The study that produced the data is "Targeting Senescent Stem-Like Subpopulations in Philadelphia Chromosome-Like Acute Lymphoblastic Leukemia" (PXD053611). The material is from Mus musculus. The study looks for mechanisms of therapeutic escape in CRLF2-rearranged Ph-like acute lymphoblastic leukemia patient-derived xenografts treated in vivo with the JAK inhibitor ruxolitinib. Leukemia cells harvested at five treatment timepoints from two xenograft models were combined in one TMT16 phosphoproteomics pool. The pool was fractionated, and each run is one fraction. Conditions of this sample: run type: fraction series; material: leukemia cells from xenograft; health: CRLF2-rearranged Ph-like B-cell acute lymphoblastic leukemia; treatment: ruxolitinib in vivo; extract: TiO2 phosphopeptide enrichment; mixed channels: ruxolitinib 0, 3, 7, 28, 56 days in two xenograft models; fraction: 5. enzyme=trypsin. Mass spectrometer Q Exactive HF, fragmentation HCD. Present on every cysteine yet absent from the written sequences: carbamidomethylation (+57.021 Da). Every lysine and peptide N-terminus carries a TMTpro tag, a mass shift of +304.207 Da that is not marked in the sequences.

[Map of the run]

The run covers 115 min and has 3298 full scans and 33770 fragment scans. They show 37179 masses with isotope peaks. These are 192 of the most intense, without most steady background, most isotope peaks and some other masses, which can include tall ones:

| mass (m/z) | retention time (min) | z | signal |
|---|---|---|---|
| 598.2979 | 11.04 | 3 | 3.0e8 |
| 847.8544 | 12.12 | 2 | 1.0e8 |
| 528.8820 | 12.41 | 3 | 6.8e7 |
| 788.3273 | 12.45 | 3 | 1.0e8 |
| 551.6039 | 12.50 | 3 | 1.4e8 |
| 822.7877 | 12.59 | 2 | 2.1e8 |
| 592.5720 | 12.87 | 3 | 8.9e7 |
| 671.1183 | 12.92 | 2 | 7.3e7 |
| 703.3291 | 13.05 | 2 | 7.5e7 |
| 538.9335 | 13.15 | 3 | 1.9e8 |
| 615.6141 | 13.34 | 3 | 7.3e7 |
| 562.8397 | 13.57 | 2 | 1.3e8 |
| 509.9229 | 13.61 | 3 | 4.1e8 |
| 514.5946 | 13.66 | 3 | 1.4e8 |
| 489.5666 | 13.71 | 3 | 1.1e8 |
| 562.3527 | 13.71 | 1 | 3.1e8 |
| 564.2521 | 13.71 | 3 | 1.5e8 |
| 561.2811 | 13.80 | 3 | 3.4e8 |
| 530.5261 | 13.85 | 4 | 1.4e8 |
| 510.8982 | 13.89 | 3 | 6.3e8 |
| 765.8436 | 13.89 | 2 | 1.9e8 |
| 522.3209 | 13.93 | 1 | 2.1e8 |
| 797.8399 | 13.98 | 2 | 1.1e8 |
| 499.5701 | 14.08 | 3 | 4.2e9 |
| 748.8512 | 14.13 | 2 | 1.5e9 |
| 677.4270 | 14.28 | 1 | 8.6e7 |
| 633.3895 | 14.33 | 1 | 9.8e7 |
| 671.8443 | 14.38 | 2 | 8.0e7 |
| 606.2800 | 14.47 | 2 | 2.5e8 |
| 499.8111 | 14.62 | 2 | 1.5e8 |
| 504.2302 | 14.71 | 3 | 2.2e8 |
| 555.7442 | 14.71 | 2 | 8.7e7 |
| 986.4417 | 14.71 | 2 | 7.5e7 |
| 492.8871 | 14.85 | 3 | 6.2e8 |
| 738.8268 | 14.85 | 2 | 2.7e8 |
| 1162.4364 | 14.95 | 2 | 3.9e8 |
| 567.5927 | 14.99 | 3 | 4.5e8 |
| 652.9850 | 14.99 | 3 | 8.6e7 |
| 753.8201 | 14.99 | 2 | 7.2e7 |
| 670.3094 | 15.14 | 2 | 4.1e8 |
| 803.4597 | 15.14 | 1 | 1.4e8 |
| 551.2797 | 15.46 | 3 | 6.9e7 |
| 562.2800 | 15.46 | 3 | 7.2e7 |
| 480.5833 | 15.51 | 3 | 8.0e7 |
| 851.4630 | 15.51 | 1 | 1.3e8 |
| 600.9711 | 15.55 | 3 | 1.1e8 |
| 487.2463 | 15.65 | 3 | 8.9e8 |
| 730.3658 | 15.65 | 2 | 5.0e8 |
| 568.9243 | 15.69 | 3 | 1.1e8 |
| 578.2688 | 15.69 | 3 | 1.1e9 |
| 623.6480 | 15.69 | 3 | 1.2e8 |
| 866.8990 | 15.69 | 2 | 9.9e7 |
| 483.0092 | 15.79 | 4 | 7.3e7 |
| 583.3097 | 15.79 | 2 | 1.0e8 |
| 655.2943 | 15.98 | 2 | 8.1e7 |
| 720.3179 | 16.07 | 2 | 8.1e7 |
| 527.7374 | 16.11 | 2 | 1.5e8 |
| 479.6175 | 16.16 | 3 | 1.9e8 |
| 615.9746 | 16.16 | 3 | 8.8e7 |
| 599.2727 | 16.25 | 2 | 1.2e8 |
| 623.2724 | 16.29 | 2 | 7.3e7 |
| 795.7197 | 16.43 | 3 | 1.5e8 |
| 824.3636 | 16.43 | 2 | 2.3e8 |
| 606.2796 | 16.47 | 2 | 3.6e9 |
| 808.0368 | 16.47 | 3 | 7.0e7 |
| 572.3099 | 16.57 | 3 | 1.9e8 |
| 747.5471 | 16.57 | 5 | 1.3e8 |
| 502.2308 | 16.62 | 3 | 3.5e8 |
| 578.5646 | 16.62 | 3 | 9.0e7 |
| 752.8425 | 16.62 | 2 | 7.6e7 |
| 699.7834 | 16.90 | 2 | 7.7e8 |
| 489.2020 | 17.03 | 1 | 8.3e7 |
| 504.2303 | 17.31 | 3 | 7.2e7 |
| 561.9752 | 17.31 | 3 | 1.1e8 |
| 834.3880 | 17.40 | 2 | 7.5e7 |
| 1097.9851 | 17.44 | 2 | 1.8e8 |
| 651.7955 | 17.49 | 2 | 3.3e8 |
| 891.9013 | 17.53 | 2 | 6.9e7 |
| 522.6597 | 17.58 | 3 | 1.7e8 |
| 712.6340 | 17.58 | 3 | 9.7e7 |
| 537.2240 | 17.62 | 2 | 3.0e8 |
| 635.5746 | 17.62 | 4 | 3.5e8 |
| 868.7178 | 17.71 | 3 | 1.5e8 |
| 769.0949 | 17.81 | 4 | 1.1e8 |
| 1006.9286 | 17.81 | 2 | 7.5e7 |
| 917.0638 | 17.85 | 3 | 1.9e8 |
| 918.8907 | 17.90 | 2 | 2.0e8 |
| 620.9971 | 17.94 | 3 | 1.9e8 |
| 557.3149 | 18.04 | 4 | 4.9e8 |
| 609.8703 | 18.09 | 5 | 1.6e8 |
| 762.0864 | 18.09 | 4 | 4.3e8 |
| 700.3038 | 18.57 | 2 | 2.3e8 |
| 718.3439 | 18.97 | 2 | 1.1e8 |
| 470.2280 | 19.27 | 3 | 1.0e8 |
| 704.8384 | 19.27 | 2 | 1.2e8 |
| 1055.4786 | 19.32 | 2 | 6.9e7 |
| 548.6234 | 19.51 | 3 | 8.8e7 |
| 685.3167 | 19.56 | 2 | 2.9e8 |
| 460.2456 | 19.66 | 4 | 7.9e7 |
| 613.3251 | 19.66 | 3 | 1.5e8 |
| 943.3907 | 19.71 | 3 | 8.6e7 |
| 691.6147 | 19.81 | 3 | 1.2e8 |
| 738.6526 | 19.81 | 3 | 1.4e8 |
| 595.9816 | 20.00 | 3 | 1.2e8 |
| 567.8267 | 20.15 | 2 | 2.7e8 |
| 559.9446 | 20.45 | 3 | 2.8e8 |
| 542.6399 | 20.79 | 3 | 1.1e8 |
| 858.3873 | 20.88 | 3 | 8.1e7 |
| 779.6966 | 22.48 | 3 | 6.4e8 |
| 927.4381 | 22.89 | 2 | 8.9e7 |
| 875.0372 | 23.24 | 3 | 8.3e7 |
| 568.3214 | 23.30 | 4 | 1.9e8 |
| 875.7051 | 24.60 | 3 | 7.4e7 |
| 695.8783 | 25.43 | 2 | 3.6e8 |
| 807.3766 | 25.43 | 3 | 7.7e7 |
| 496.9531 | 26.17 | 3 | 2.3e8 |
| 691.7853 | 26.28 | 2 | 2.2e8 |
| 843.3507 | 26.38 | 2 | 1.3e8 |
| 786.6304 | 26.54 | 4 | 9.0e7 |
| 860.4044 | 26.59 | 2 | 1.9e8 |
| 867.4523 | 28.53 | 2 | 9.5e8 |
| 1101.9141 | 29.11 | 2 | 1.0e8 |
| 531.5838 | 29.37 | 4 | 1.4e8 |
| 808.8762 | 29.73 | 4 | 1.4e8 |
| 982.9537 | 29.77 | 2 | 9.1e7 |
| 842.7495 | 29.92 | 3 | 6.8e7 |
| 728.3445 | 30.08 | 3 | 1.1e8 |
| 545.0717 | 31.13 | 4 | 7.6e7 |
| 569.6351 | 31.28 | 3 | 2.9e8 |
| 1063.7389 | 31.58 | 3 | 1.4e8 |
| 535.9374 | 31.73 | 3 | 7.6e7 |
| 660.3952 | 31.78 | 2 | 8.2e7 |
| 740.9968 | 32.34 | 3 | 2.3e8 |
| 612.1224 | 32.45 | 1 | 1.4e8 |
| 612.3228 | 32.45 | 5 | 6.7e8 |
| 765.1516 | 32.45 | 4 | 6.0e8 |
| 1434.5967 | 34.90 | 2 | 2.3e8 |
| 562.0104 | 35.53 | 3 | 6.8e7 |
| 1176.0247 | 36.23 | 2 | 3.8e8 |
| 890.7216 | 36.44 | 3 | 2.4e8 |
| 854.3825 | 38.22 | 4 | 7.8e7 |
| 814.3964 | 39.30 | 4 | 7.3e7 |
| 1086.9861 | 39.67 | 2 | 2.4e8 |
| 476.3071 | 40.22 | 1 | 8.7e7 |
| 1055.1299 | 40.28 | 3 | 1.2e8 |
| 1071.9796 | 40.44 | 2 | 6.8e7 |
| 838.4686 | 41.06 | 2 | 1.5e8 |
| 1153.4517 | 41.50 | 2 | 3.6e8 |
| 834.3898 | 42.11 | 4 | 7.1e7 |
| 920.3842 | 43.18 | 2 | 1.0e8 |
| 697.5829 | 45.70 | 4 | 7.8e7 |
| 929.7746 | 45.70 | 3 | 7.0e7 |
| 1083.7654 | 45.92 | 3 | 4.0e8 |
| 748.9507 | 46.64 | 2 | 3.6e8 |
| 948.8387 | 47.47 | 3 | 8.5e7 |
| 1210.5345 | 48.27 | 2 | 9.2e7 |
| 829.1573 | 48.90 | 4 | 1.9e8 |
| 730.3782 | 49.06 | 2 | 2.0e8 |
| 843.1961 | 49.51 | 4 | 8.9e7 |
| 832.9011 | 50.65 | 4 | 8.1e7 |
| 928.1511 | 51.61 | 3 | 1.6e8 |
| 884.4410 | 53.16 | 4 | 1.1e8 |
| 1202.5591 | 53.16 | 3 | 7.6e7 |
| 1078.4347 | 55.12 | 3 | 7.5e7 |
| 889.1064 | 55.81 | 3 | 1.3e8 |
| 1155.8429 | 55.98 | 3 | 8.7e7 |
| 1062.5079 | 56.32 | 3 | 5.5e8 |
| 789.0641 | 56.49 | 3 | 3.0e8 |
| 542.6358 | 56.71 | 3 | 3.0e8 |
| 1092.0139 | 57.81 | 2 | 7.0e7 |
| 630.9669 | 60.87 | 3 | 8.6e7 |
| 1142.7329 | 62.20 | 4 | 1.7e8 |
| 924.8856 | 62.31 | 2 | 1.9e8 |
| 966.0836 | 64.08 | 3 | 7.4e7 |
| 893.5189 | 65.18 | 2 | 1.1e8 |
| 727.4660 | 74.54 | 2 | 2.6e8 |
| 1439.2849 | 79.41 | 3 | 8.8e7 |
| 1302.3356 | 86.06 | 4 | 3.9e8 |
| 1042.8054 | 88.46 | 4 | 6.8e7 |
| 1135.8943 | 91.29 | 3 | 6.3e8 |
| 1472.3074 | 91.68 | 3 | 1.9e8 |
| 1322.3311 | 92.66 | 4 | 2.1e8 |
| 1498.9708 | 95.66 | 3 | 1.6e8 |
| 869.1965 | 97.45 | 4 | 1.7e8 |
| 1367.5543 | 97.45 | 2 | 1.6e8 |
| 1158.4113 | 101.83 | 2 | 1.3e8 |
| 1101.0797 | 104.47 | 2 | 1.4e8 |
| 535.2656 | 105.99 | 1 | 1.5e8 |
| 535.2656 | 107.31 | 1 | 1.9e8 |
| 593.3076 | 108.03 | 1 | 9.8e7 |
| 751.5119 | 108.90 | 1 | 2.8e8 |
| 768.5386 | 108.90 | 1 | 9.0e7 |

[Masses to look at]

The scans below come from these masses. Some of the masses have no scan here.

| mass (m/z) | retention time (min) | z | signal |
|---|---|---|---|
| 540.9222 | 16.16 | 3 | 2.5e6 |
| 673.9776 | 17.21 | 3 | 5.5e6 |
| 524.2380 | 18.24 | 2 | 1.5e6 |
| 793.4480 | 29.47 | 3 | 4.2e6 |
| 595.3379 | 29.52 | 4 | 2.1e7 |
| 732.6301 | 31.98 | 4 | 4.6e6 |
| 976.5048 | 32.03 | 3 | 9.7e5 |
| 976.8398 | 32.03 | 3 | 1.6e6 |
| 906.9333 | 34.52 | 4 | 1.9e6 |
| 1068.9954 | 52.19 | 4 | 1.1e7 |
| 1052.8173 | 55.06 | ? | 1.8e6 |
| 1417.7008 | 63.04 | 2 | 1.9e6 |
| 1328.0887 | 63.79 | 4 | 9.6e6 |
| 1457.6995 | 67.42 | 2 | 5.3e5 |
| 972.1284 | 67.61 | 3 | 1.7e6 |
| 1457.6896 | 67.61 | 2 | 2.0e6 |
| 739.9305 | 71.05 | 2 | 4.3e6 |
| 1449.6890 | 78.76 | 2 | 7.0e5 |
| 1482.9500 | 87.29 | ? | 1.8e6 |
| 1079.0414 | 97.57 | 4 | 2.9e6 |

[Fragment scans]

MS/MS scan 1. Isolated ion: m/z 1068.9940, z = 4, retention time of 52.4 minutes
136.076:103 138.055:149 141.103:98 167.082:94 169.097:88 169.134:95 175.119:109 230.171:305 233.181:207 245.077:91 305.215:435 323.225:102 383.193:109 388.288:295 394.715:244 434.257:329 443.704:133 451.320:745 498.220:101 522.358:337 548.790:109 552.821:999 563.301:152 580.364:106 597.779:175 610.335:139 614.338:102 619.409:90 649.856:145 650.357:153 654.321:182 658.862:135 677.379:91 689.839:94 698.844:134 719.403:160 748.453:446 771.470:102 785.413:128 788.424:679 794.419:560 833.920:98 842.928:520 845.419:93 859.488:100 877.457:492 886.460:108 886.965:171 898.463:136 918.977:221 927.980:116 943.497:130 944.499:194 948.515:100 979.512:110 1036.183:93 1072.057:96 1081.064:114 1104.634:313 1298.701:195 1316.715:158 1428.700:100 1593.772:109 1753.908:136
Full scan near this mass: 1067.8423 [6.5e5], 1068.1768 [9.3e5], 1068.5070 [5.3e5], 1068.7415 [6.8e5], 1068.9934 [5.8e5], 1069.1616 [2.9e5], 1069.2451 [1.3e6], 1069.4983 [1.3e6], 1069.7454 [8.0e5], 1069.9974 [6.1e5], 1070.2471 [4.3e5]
ID: no reliable match

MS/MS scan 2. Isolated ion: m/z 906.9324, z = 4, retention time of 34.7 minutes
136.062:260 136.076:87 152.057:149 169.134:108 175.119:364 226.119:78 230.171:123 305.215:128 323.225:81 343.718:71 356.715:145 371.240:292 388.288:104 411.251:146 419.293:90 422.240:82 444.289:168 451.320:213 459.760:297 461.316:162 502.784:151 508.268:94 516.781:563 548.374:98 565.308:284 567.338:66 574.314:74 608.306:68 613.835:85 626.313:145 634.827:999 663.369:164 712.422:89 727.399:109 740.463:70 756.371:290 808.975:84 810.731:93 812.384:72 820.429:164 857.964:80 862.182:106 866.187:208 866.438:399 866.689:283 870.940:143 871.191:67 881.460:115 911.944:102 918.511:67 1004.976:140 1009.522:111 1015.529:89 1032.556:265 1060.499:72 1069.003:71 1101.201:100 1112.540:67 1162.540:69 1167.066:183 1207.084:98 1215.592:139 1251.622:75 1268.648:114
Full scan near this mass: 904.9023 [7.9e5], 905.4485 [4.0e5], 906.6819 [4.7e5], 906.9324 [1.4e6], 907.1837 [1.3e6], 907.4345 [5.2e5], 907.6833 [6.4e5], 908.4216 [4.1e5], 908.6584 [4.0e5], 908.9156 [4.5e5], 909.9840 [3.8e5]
ID: RPQYS(ph)NPPVQGEVM(ox)EGADNQGAGEQGRPVR selected as M+1
Assignment confidence: probable
Explained peaks:
Y immonium: 136.076
y1: 175.119
internal PQ: 226.119
tag ion: 305.215
b3^2: 343.718
y6^2: 356.715
y3: 371.240
internal PPVQ: 422.240
b5-H3PO4^2: 459.760
b1: 461.316
b6-H3PO4^2: 516.781
b7-H3PO4^2: 565.308
y5-NH3: 567.338
internal PPVQGE: 608.306
b8-H3PO4^2: 613.835
y12-NH3^2: 626.313
y12^2: 634.827
b9-H3PO4^2: 663.369
y6: 712.422
b10-H3PO4^2: 727.399
y15^2: 756.371
y16-NH3^2: 812.384
b12-H3PO4^2: 820.429
y8-NH3: 881.460
b5-H3PO4: 918.511
y10-NH3: 1009.522
b6-H3PO4: 1032.556
y12-NH3: 1251.622
y12: 1268.648

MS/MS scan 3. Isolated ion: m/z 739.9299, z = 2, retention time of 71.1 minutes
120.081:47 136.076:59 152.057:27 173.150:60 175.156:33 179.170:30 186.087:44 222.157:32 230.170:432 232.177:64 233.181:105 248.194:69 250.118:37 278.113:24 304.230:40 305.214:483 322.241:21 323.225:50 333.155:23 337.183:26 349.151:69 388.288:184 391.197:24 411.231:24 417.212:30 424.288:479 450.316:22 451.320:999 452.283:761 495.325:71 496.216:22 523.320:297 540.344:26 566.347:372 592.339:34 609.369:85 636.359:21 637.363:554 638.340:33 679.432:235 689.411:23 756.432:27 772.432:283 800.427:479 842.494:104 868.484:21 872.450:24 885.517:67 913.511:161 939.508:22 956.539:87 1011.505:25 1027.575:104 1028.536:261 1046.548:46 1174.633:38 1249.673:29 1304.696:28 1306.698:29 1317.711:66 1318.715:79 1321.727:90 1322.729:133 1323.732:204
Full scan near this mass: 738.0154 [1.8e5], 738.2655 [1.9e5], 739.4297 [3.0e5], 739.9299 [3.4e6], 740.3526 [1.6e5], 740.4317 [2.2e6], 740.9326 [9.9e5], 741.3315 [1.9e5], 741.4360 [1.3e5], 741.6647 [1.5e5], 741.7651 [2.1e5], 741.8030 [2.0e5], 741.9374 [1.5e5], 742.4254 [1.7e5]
ID: FANYIDK
Assignment confidence: confident
Explained peaks:
F immonium: 120.081
Y immonium: 136.076
internal AN: 186.087
internal NY-CO: 250.118
internal NY: 278.113
tag ion: 305.214
internal ANY: 349.151
internal NYI: 391.197
a1: 424.288
y1: 451.320
b1: 452.283
a2: 495.325
b2: 523.320
y2: 566.347
a3: 609.369
b3: 637.363
y3: 679.432
a4: 772.432
b4: 800.427
y4: 842.494
a5: 885.517
b5: 913.511
y5-NH3: 939.508
y5: 956.539
b6-NH3: 1011.505
y6: 1027.575
b6: 1028.536

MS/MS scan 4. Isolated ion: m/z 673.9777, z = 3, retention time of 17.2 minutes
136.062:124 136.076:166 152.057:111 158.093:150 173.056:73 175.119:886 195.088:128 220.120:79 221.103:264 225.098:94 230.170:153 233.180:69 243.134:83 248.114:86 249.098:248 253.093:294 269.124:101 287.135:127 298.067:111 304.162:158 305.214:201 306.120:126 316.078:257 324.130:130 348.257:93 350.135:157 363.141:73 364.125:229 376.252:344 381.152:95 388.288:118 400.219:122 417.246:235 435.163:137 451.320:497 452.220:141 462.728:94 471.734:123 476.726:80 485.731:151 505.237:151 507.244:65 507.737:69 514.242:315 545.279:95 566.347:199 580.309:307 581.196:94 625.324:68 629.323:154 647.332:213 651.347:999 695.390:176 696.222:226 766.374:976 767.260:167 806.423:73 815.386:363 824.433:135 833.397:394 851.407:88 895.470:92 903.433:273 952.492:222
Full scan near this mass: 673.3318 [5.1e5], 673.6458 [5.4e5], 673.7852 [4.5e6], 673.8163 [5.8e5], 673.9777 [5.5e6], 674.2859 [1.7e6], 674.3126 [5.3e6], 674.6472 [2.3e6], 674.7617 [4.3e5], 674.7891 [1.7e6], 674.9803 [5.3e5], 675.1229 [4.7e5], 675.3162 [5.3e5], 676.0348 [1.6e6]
ID: ASS(ph)DADHGAEEDK
Assignment confidence: possible
Could also be: AS(ph)SDADHGAEEDK (possible)
Same sequence; the site is what is uncertain.
Explained peaks (top candidate):
tag ion: 305.214
internal ADH: 324.130
a1: 348.257
b1: 376.252
internal ADHG: 381.152
y1: 451.320
b7-H3PO4^2: 485.731
b8-H3PO4^2: 514.242
y7^2: 545.279
y2: 566.347
b4-H3PO4: 647.332
y3: 695.390
y4-H2O: 806.423
y4: 824.433
b6-H3PO4: 833.397
y5: 895.470
y6: 952.492

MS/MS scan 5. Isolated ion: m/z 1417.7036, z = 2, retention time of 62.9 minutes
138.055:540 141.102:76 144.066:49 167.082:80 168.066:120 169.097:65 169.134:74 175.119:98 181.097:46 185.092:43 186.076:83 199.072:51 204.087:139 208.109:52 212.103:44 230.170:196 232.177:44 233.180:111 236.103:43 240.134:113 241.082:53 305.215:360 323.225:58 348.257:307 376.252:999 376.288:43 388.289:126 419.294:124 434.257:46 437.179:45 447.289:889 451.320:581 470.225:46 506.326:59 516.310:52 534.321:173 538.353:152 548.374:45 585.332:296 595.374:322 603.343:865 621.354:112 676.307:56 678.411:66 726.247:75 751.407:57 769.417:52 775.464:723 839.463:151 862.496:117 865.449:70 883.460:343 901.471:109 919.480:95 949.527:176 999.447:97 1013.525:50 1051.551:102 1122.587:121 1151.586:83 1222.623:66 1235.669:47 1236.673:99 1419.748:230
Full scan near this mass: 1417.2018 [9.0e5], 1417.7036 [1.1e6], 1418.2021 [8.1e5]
ID: AASSPSNPAALPVAS(ph)DSSPM(ox)GSK selected as M+1
Assignment confidence: possible
Could also be: AASSPS(ph)NPAALPVASDSSPM(ox)GSK selected as M+1 (unlikely); AASSPSNPAALPVASDSS(ph)PM(ox)GSK selected as M+1 (unlikely); AASS(ph)PSNPAALPVASDSSPM(ox)GSK selected as M+1 (unlikely)
Same sequence; the site is what is uncertain.
Explained peaks (top candidate):
internal PA-CO: 141.102
internal SP-H2O: 167.082
internal PA: 169.097
internal SP: 185.092
internal NP: 212.103
internal PAA: 240.134
tag ion: 305.215
a1: 348.257
b1: 376.252
a2: 419.294
b2: 447.289
y1: 451.320
a3: 506.326
b3-H2O: 516.310
b3: 534.321
y2: 538.353
y3: 595.374
b4-H2O: 603.343
b4: 621.354
y4-CH4SO: 678.411
y5-CH4SO: 775.464
y5: 839.463
y6-CH4SO: 862.496
b7-H2O: 901.471
b7: 919.480
y7-CH4SO: 949.527
y7: 1013.525

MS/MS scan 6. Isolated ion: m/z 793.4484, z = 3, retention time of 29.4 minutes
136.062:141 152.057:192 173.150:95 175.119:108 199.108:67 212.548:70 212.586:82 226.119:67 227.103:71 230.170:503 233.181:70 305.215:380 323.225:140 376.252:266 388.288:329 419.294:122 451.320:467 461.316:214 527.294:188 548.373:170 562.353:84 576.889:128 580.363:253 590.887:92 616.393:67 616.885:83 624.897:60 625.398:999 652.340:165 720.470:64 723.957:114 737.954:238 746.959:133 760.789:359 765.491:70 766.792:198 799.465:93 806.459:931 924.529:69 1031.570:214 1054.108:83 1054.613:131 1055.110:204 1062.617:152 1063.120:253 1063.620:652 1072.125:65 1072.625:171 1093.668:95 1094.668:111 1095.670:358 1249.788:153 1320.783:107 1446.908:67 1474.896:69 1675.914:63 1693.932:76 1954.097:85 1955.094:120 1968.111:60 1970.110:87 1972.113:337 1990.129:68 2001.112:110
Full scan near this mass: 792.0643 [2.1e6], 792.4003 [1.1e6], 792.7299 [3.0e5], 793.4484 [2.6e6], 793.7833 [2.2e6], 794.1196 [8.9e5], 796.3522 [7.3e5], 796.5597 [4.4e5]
ID: RISSKS(ph)PQPEEK
Assignment confidence: confident
Explained peaks:
tag ion: 305.215
y1: 451.320
b1: 461.316
y2-H2O: 562.353
y2: 580.363
b5^2: 590.887
b6-H3PO4^2: 625.398
b8-H3PO4^2: 737.954
parent-H3PO4^3: 760.789
y4: 806.459
y6: 1031.570
b6-H3PO4: 1249.788
b8-H3PO4: 1474.896

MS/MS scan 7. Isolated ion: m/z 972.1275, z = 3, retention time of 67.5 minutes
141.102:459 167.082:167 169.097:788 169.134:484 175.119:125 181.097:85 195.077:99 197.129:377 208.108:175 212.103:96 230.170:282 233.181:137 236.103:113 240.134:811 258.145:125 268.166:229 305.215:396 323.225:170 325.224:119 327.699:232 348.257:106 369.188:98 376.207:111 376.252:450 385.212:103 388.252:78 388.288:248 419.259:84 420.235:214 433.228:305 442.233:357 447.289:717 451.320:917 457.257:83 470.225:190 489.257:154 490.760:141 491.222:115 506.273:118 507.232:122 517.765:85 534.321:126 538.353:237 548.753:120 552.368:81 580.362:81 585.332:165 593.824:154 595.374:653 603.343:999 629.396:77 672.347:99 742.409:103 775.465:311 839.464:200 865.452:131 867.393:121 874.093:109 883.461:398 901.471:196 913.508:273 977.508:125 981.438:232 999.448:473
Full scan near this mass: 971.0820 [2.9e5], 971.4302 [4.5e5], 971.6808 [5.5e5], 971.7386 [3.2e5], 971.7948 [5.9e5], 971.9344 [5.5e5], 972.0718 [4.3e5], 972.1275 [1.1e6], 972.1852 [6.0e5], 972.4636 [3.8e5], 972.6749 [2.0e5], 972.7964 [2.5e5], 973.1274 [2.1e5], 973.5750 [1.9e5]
ID: AASS(ph)PSNPAALPVASDSS(ph)PM(ox)GSK selected as M+1
Assignment confidence: possible
Could also be: AASS(ph)PSNPAALPVAS(ph)DSSPM(ox)GSK selected as M+1 (unlikely); AASS(ph)PSNPAALPVASDS(ph)SPM(ox)GSK selected as M+1 (unlikely)
Same sequence; the site is what is uncertain.
Explained peaks (top candidate):
internal PAA: 240.134
internal VAS: 258.145
internal PVA: 268.166
tag ion: 305.215
a1: 348.257
b1: 376.252
y5^2: 420.235
b2: 447.289
y1: 451.320
internal PVASD: 470.225
b3: 534.321
y2: 538.353
y3: 595.374
b4-H3PO4: 603.343
y4: 742.409
y5-CH4SO: 775.465
y5: 839.464
b6-H2O: 867.393
b7-H3PO4: 901.471
b7-H2O: 981.438
b7: 999.448

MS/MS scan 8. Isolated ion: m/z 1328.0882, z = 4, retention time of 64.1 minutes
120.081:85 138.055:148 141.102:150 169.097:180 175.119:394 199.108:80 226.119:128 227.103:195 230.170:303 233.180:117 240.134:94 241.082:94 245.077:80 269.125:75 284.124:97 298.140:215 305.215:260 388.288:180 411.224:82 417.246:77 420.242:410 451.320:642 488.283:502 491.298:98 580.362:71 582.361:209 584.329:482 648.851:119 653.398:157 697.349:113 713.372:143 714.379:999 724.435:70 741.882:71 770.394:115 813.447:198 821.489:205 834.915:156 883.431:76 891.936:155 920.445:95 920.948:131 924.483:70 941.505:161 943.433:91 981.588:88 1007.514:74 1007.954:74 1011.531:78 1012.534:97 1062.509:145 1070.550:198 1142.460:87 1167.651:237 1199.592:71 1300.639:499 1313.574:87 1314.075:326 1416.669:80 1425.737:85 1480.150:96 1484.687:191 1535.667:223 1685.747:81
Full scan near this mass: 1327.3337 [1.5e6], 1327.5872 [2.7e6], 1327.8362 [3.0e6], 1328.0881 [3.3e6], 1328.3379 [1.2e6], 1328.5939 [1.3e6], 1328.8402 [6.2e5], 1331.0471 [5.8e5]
ID: DKDEAEPDS(ph)EEDQPSHEASVVSETMPGSEEDHEEDSNTK selected as M+1
Assignment confidence: unlikely
Could also be: DKDEAEPDSEEDQPS(ph)HEASVVSETMPGSEEDHEEDSNTK selected as M+1 (unlikely); DKDEAEPDSEEDQPSHEASVVSETMPGSEEDHEEDS(ph)NTK selected as M+1 (unlikely); DKDEAEPDSEEDQPSHEASVVSETMPGSEEDHEEDSNT(ph)K selected as M+1 (unlikely)
Same sequence; the site is what is uncertain.
Explained peaks (top candidate):
internal AEP: 298.140
tag ion: 305.215
b1: 420.242
y1: 451.320
b5^2: 584.329
b6^2: 648.851
b5: 1167.651
b17^2: 1314.075

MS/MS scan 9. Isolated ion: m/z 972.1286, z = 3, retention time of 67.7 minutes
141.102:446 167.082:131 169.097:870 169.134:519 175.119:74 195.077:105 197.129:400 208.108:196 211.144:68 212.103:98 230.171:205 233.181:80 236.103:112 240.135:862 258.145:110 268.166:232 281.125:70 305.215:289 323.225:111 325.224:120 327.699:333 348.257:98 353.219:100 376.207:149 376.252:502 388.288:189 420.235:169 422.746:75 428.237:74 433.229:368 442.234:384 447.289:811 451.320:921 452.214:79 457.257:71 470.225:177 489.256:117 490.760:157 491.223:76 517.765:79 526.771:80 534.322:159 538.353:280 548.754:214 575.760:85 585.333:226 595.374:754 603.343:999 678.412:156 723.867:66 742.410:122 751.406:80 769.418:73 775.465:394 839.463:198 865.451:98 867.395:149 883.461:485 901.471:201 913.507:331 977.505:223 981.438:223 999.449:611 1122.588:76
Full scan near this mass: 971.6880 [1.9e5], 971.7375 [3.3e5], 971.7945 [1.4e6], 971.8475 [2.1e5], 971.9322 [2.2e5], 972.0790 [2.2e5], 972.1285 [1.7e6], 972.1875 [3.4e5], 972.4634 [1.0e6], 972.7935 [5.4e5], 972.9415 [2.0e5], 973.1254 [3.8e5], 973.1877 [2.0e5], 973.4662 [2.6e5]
ID: AASS(ph)PSNPAALPVASDSS(ph)PM(ox)GSK selected as M+1
Assignment confidence: possible
Could also be: AASS(ph)PSNPAALPVAS(ph)DSSPM(ox)GSK selected as M+1 (unlikely); AASS(ph)PSNPAALPVASDS(ph)SPM(ox)GSK selected as M+1 (unlikely)
Same sequence; the site is what is uncertain.
Explained peaks (top candidate):
internal PAA: 240.135
internal VAS: 258.145
internal PVA: 268.166
tag ion: 305.215
a1: 348.257
internal PAAL: 353.219
b1: 376.252
y5^2: 420.235
b2: 447.289
y1: 451.320
internal PVASD: 470.225
b3: 534.322
y2: 538.353
y3: 595.374
b4-H3PO4: 603.343
y4-CH4SO: 678.412
y4: 742.410
y5-CH4SO: 775.465
y5: 839.463
b6-H2O: 867.395
b7-H3PO4: 901.471
b7-H2O: 981.438
b7: 999.449

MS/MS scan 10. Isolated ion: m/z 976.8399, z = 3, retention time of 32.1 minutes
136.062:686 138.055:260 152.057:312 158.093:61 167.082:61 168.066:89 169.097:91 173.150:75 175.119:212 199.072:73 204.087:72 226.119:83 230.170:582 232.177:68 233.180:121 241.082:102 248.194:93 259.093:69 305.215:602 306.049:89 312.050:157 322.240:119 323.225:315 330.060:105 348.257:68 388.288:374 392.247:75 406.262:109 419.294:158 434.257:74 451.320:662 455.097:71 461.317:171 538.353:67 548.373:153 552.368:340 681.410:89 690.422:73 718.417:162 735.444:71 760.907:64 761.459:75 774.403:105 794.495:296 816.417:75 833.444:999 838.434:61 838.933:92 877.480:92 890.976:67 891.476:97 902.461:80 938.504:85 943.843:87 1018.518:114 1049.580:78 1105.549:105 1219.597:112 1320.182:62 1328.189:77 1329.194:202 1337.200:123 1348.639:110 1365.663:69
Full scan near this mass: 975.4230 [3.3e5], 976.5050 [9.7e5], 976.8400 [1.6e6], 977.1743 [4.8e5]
ID: RQEDSGQNEKAS(ph)DLETK selected as M+1
Assignment confidence: confident
Explained peaks:
tag ion: 305.215
y1: 451.320
b1: 461.317
y2: 552.368
y3: 681.410
a3: 690.422
b3: 718.417
y4: 794.495
b4-NH3: 816.417
b4: 833.444
b10^2: 890.976
b10^2 iso1: 891.476
b5-H2O: 902.461
parent-H3PO4^3: 943.843
b13-H3PO4^2: 1018.518
y7-H3PO4: 1049.580
b7: 1105.549
b8: 1219.597
b9: 1348.639

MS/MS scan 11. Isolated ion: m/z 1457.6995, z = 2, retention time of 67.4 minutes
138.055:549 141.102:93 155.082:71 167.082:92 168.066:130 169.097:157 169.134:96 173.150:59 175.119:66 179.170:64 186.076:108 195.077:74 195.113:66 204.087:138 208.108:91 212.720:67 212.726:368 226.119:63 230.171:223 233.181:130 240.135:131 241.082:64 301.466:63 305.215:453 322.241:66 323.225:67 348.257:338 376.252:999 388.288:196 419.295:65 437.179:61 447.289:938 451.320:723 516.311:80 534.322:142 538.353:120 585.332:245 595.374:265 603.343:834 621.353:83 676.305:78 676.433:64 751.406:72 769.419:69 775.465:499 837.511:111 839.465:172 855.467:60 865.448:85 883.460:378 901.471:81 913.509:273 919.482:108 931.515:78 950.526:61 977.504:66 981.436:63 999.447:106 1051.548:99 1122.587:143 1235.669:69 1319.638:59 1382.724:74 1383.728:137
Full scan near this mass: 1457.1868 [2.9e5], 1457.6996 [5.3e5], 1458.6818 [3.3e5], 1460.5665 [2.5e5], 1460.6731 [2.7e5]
ID: AASSPS(ph)NPAALPVASDSS(ph)PM(ox)GSK selected as M+1
Assignment confidence: unlikely
Could also be: AASS(ph)PSNPAALPVASDSS(ph)PM(ox)GSK selected as M+1 (unlikely); AASSPSNPAALPVAS(ph)DSS(ph)PM(ox)GSK selected as M+1 (unlikely); AASSPS(ph)NPAALPVASDS(ph)SPM(ox)GSK selected as M+1 (unlikely)
Same sequence; the site is what is uncertain.
Explained peaks (top candidate):
internal PA-CO: 141.102
internal PA: 169.097
internal PAA: 240.135
tag ion: 305.215
a1: 348.257
b1: 376.252
a2: 419.295
b2: 447.289
y1: 451.320
b3-H2O: 516.311
b3: 534.322
y2: 538.353
y3: 595.374
b4-H2O: 603.343
b4: 621.353
y5-CH4SO: 775.465
y5: 839.465
b7-H3PO4: 901.471
b7-H2O: 981.436
b7: 999.447

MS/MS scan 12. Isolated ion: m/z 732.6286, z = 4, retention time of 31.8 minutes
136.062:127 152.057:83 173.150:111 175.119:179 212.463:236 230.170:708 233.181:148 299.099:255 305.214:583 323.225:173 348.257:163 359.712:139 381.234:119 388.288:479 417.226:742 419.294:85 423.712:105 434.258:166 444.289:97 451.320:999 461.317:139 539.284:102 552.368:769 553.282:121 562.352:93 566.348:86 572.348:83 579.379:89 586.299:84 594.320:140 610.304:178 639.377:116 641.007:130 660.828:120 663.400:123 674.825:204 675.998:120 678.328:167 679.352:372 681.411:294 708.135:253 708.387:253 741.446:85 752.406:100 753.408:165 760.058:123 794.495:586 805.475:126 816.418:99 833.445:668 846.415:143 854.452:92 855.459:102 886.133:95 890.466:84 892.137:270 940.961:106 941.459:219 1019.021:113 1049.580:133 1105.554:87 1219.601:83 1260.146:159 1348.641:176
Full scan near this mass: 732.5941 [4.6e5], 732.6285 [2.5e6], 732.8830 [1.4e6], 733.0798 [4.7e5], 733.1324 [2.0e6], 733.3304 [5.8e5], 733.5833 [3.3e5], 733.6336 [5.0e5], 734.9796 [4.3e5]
ID: RQEDSGQNEKAS(ph)DLETK
Assignment confidence: confident
Explained peaks:
tag ion: 305.214
b3^2: 359.712
b4^2: 417.226
y1: 451.320
b1: 461.317
y2: 552.368
b7^2: 553.282
internal EK: 562.352
b2-NH3: 572.348
b10^3: 594.320
b8^2: 610.304
y3-H2O: 663.400
b9^2: 674.825
y3: 681.411
parent-H3PO4^4: 708.135
parent-H3PO4^4 iso1: 708.387
y8-H3PO4^2: 741.446
y4: 794.495
b4-NH3: 816.418
b4: 833.445
y7-H3PO4: 1049.580
b7: 1105.554
b8: 1219.601
b9: 1348.641

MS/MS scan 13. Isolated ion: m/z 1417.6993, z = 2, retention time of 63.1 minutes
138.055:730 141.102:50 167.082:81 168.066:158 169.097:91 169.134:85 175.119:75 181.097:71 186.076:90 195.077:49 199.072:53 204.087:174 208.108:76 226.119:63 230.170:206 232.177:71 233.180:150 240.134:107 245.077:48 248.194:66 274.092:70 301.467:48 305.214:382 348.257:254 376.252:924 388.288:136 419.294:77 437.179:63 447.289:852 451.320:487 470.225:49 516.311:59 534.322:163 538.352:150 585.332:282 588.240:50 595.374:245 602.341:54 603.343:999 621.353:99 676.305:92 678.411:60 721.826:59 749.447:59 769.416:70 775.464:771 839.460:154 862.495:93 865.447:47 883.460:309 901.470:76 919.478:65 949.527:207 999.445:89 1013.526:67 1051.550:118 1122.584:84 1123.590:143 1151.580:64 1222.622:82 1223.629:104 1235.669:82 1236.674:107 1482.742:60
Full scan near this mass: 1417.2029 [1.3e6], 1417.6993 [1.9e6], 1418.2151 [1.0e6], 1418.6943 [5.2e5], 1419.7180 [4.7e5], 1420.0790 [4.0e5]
ID: AASSPS(ph)NPAALPVASDSSPM(ox)GSK selected as M+1
Assignment confidence: likely
Could also be: AASS(ph)PSNPAALPVASDSSPM(ox)GSK selected as M+1 (unlikely); AASSPSNPAALPVAS(ph)DSSPM(ox)GSK selected as M+1 (unlikely)
Same sequence; the site is what is uncertain.
Explained peaks (top candidate):
internal PA-CO: 141.102
internal PA: 169.097
internal PAA: 240.134
tag ion: 305.214
a1: 348.257
b1: 376.252
a2: 419.294
b2: 447.289
y1: 451.320
internal PVASD: 470.225
b3-H2O: 516.311
b3: 534.322
y2: 538.352
y3: 595.374
b4-H2O: 603.343
b4: 621.353
y4-CH4SO: 678.411
y5-CH4SO: 775.464
y5: 839.460
y6-CH4SO: 862.495
b7-H3PO4: 901.470
y7-CH4SO: 949.527
b7: 999.445
y7: 1013.526
y9-CH4SO: 1151.580
y10-CH4SO: 1222.622
y10-CH4SO iso1: 1223.629
y12: 1482.742

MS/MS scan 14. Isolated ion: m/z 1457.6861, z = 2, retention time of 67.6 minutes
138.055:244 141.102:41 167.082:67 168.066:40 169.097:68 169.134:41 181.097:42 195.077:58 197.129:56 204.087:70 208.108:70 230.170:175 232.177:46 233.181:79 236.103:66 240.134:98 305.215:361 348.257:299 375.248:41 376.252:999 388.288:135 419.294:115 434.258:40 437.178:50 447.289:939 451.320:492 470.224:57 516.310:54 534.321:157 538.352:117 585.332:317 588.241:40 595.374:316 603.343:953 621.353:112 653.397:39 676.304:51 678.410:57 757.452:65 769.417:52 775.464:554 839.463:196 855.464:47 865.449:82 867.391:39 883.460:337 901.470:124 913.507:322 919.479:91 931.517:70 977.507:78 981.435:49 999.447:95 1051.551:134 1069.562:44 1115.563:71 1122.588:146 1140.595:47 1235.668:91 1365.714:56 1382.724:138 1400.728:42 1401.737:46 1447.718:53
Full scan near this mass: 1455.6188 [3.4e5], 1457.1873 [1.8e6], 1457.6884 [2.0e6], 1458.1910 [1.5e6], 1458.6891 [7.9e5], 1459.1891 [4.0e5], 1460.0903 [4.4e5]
ID: AASS(ph)PSNPAALPVASDSS(ph)PM(ox)GSK selected as M+1
Assignment confidence: unlikely
Could also be: AASSPS(ph)NPAALPVASDSS(ph)PM(ox)GSK selected as M+1 (unlikely); AASS(ph)PSNPAALPVAS(ph)DSSPM(ox)GSK selected as M+1 (unlikely); AASS(ph)PSNPAALPVASDS(ph)SPM(ox)GSK selected as M+1 (unlikely)
Same sequence; the site is what is uncertain.
Explained peaks (top candidate):
internal PA-CO: 141.102
internal PA: 169.097
internal PV-CO: 169.134
internal PV: 197.129
internal PAA: 240.134
tag ion: 305.215
a1: 348.257
b1: 376.252
a2: 419.294
b2: 447.289
y1: 451.320
internal PVASD: 470.224
b3-H2O: 516.310
b3: 534.321
y2: 538.352
y3: 595.374
b4-H3PO4: 603.343
y4-CH4SO: 678.410
y5-CH4SO: 775.464
y5: 839.463
b6-H2O: 867.391
b7-H3PO4: 901.470
b7-H2O: 981.435
b7: 999.447
b9-H3PO4: 1069.562
b10-H3PO4: 1140.595

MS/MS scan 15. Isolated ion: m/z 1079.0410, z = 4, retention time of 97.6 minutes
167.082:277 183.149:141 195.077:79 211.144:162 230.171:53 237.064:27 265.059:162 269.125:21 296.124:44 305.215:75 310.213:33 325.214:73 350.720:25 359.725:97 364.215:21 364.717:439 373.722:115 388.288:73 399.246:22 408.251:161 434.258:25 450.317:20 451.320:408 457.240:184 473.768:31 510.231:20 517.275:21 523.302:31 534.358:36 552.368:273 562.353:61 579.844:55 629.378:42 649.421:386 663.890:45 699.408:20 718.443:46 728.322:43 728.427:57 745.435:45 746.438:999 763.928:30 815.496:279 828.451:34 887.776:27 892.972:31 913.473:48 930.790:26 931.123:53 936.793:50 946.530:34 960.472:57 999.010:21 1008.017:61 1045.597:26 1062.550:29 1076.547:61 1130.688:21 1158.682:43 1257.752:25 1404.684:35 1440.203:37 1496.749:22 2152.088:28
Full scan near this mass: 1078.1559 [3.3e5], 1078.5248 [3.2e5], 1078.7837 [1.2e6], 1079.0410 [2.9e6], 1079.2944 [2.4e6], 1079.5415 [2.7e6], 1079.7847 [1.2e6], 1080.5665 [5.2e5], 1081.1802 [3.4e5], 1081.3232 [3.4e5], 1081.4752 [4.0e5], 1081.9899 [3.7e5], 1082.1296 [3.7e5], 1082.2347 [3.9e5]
ID: ERVQEVLVS(ph)AEEETEHPGNSATEALPLVPS(ph)PTK selected as M+1
Assignment confidence: confident
Explained peaks:
internal LP-CO: 183.149
internal LP: 211.144
internal PS(ph)-CO: 237.064
internal PS(ph): 265.059
internal PGN: 269.125
tag ion: 305.215
internal PLV: 310.213
y3^2: 325.214
y4-H3PO4^2: 359.725
y5-H3PO4^2: 408.251
b1: 434.258
y1: 451.320
y5^2: 457.240
b5^2: 473.768
b6^2: 523.302
y2-H2O: 534.358
y2: 552.368
b7^2: 579.844
b8^2: 629.378
y3: 649.421
b9-H3PO4^2: 663.890
b10-H3PO4^2: 699.408
y4-H3PO4: 718.443
b11-H3PO4^2: 763.928
y5-H3PO4: 815.496
b12-H3PO4^2: 828.451
b13-H3PO4^2: 892.972
y5: 913.473
b5: 946.530
b15-H3PO4^2: 1008.017
b6: 1045.597
b16-H3PO4^2: 1076.547
a7: 1130.688
b7: 1158.682
b8: 1257.752
b23-H3PO4^2: 1404.684
b24-H3PO4^2: 1440.203
b25-H3PO4^2: 1496.749
b16-H3PO4: 2152.088

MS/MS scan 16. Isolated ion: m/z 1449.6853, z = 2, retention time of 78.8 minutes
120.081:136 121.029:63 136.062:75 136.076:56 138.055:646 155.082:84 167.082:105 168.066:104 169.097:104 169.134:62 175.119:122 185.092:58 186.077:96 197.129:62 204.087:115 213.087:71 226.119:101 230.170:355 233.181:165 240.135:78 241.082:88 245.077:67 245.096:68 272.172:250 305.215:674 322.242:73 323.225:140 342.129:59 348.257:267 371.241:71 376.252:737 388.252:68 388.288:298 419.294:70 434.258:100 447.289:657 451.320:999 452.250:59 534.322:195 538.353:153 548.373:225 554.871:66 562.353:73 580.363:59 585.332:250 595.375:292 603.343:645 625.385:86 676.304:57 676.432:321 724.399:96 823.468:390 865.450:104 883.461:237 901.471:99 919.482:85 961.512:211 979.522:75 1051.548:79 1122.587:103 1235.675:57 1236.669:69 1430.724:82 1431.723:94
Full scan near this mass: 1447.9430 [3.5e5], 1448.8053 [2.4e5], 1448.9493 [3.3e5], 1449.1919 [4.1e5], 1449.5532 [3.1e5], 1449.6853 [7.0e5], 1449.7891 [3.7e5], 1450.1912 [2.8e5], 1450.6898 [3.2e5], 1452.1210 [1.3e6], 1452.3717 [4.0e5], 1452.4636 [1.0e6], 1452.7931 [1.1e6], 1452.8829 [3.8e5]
ID: AASSPSNPAALPVAS(ph)DSS(ph)PMGSK selected as M+1
Assignment confidence: likely
Could also be: AASS(ph)PSNPAALPVASDSS(ph)PMGSK selected as M+1 (unlikely); AASSPSNPAALPVAS(ph)DS(ph)SPMGSK selected as M+1 (unlikely)
Same sequence; the site is what is uncertain.
Explained peaks (top candidate):
internal SP-H2O: 167.082
internal PA: 169.097
internal PV-CO: 169.134
internal SP: 185.092
internal PV: 197.129
internal PAA: 240.135
tag ion: 305.215
a1: 348.257
b1: 376.252
a2: 419.294
b2: 447.289
y1: 451.320
b3: 534.322
y2: 538.353
y3: 595.375
b4-H2O: 603.343
y5: 823.468
b7-H2O: 901.471
b7: 919.482
y7-H3PO4: 979.522

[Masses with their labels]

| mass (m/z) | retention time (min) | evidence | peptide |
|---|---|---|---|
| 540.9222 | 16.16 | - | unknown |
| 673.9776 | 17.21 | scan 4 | ASS(ph)DADHGAEEDK (site uncertain) |
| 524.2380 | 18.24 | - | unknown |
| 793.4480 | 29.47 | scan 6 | RISSKS(ph)PQPEEK |
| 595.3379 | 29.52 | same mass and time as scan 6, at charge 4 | RISSKS(ph)PQPEEK |
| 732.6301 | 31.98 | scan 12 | RQEDSGQNEKAS(ph)DLETK |
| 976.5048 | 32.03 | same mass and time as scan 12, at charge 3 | RQEDSGQNEKAS(ph)DLETK |
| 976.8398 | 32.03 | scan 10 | RQEDSGQNEKAS(ph)DLETK selected as M+1 |
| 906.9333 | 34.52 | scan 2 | RPQYS(ph)NPPVQGEVM(ox)EGADNQGAGEQGRPVR selected as M+1 |
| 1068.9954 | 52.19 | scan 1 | unknown |
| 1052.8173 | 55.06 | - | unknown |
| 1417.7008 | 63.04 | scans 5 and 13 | AASSPS(ph)NPAALPVASDSSPM(ox)GSK selected as M+1 (site uncertain) |
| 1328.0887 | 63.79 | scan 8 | DKDEAEPDS(ph)EEDQPSHEASVVSETMPGSEEDHEEDSNTK selected as M+1 (only a guess) |
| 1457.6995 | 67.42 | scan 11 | AASSPS(ph)NPAALPVASDSS(ph)PM(ox)GSK selected as M+1 (only a guess) |
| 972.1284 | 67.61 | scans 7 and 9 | AASS(ph)PSNPAALPVASDSS(ph)PM(ox)GSK selected as M+1 (site uncertain) |
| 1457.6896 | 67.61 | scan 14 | AASS(ph)PSNPAALPVASDSS(ph)PM(ox)GSK selected as M+1 (site uncertain) |
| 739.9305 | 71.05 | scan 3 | FANYIDK |
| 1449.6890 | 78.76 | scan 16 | AASSPSNPAALPVAS(ph)DSS(ph)PMGSK selected as M+1 (site uncertain) |
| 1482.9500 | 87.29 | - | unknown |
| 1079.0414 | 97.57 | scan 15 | ERVQEVLVS(ph)AEEETEHPGNSATEALPLVPS(ph)PTK selected as M+1 |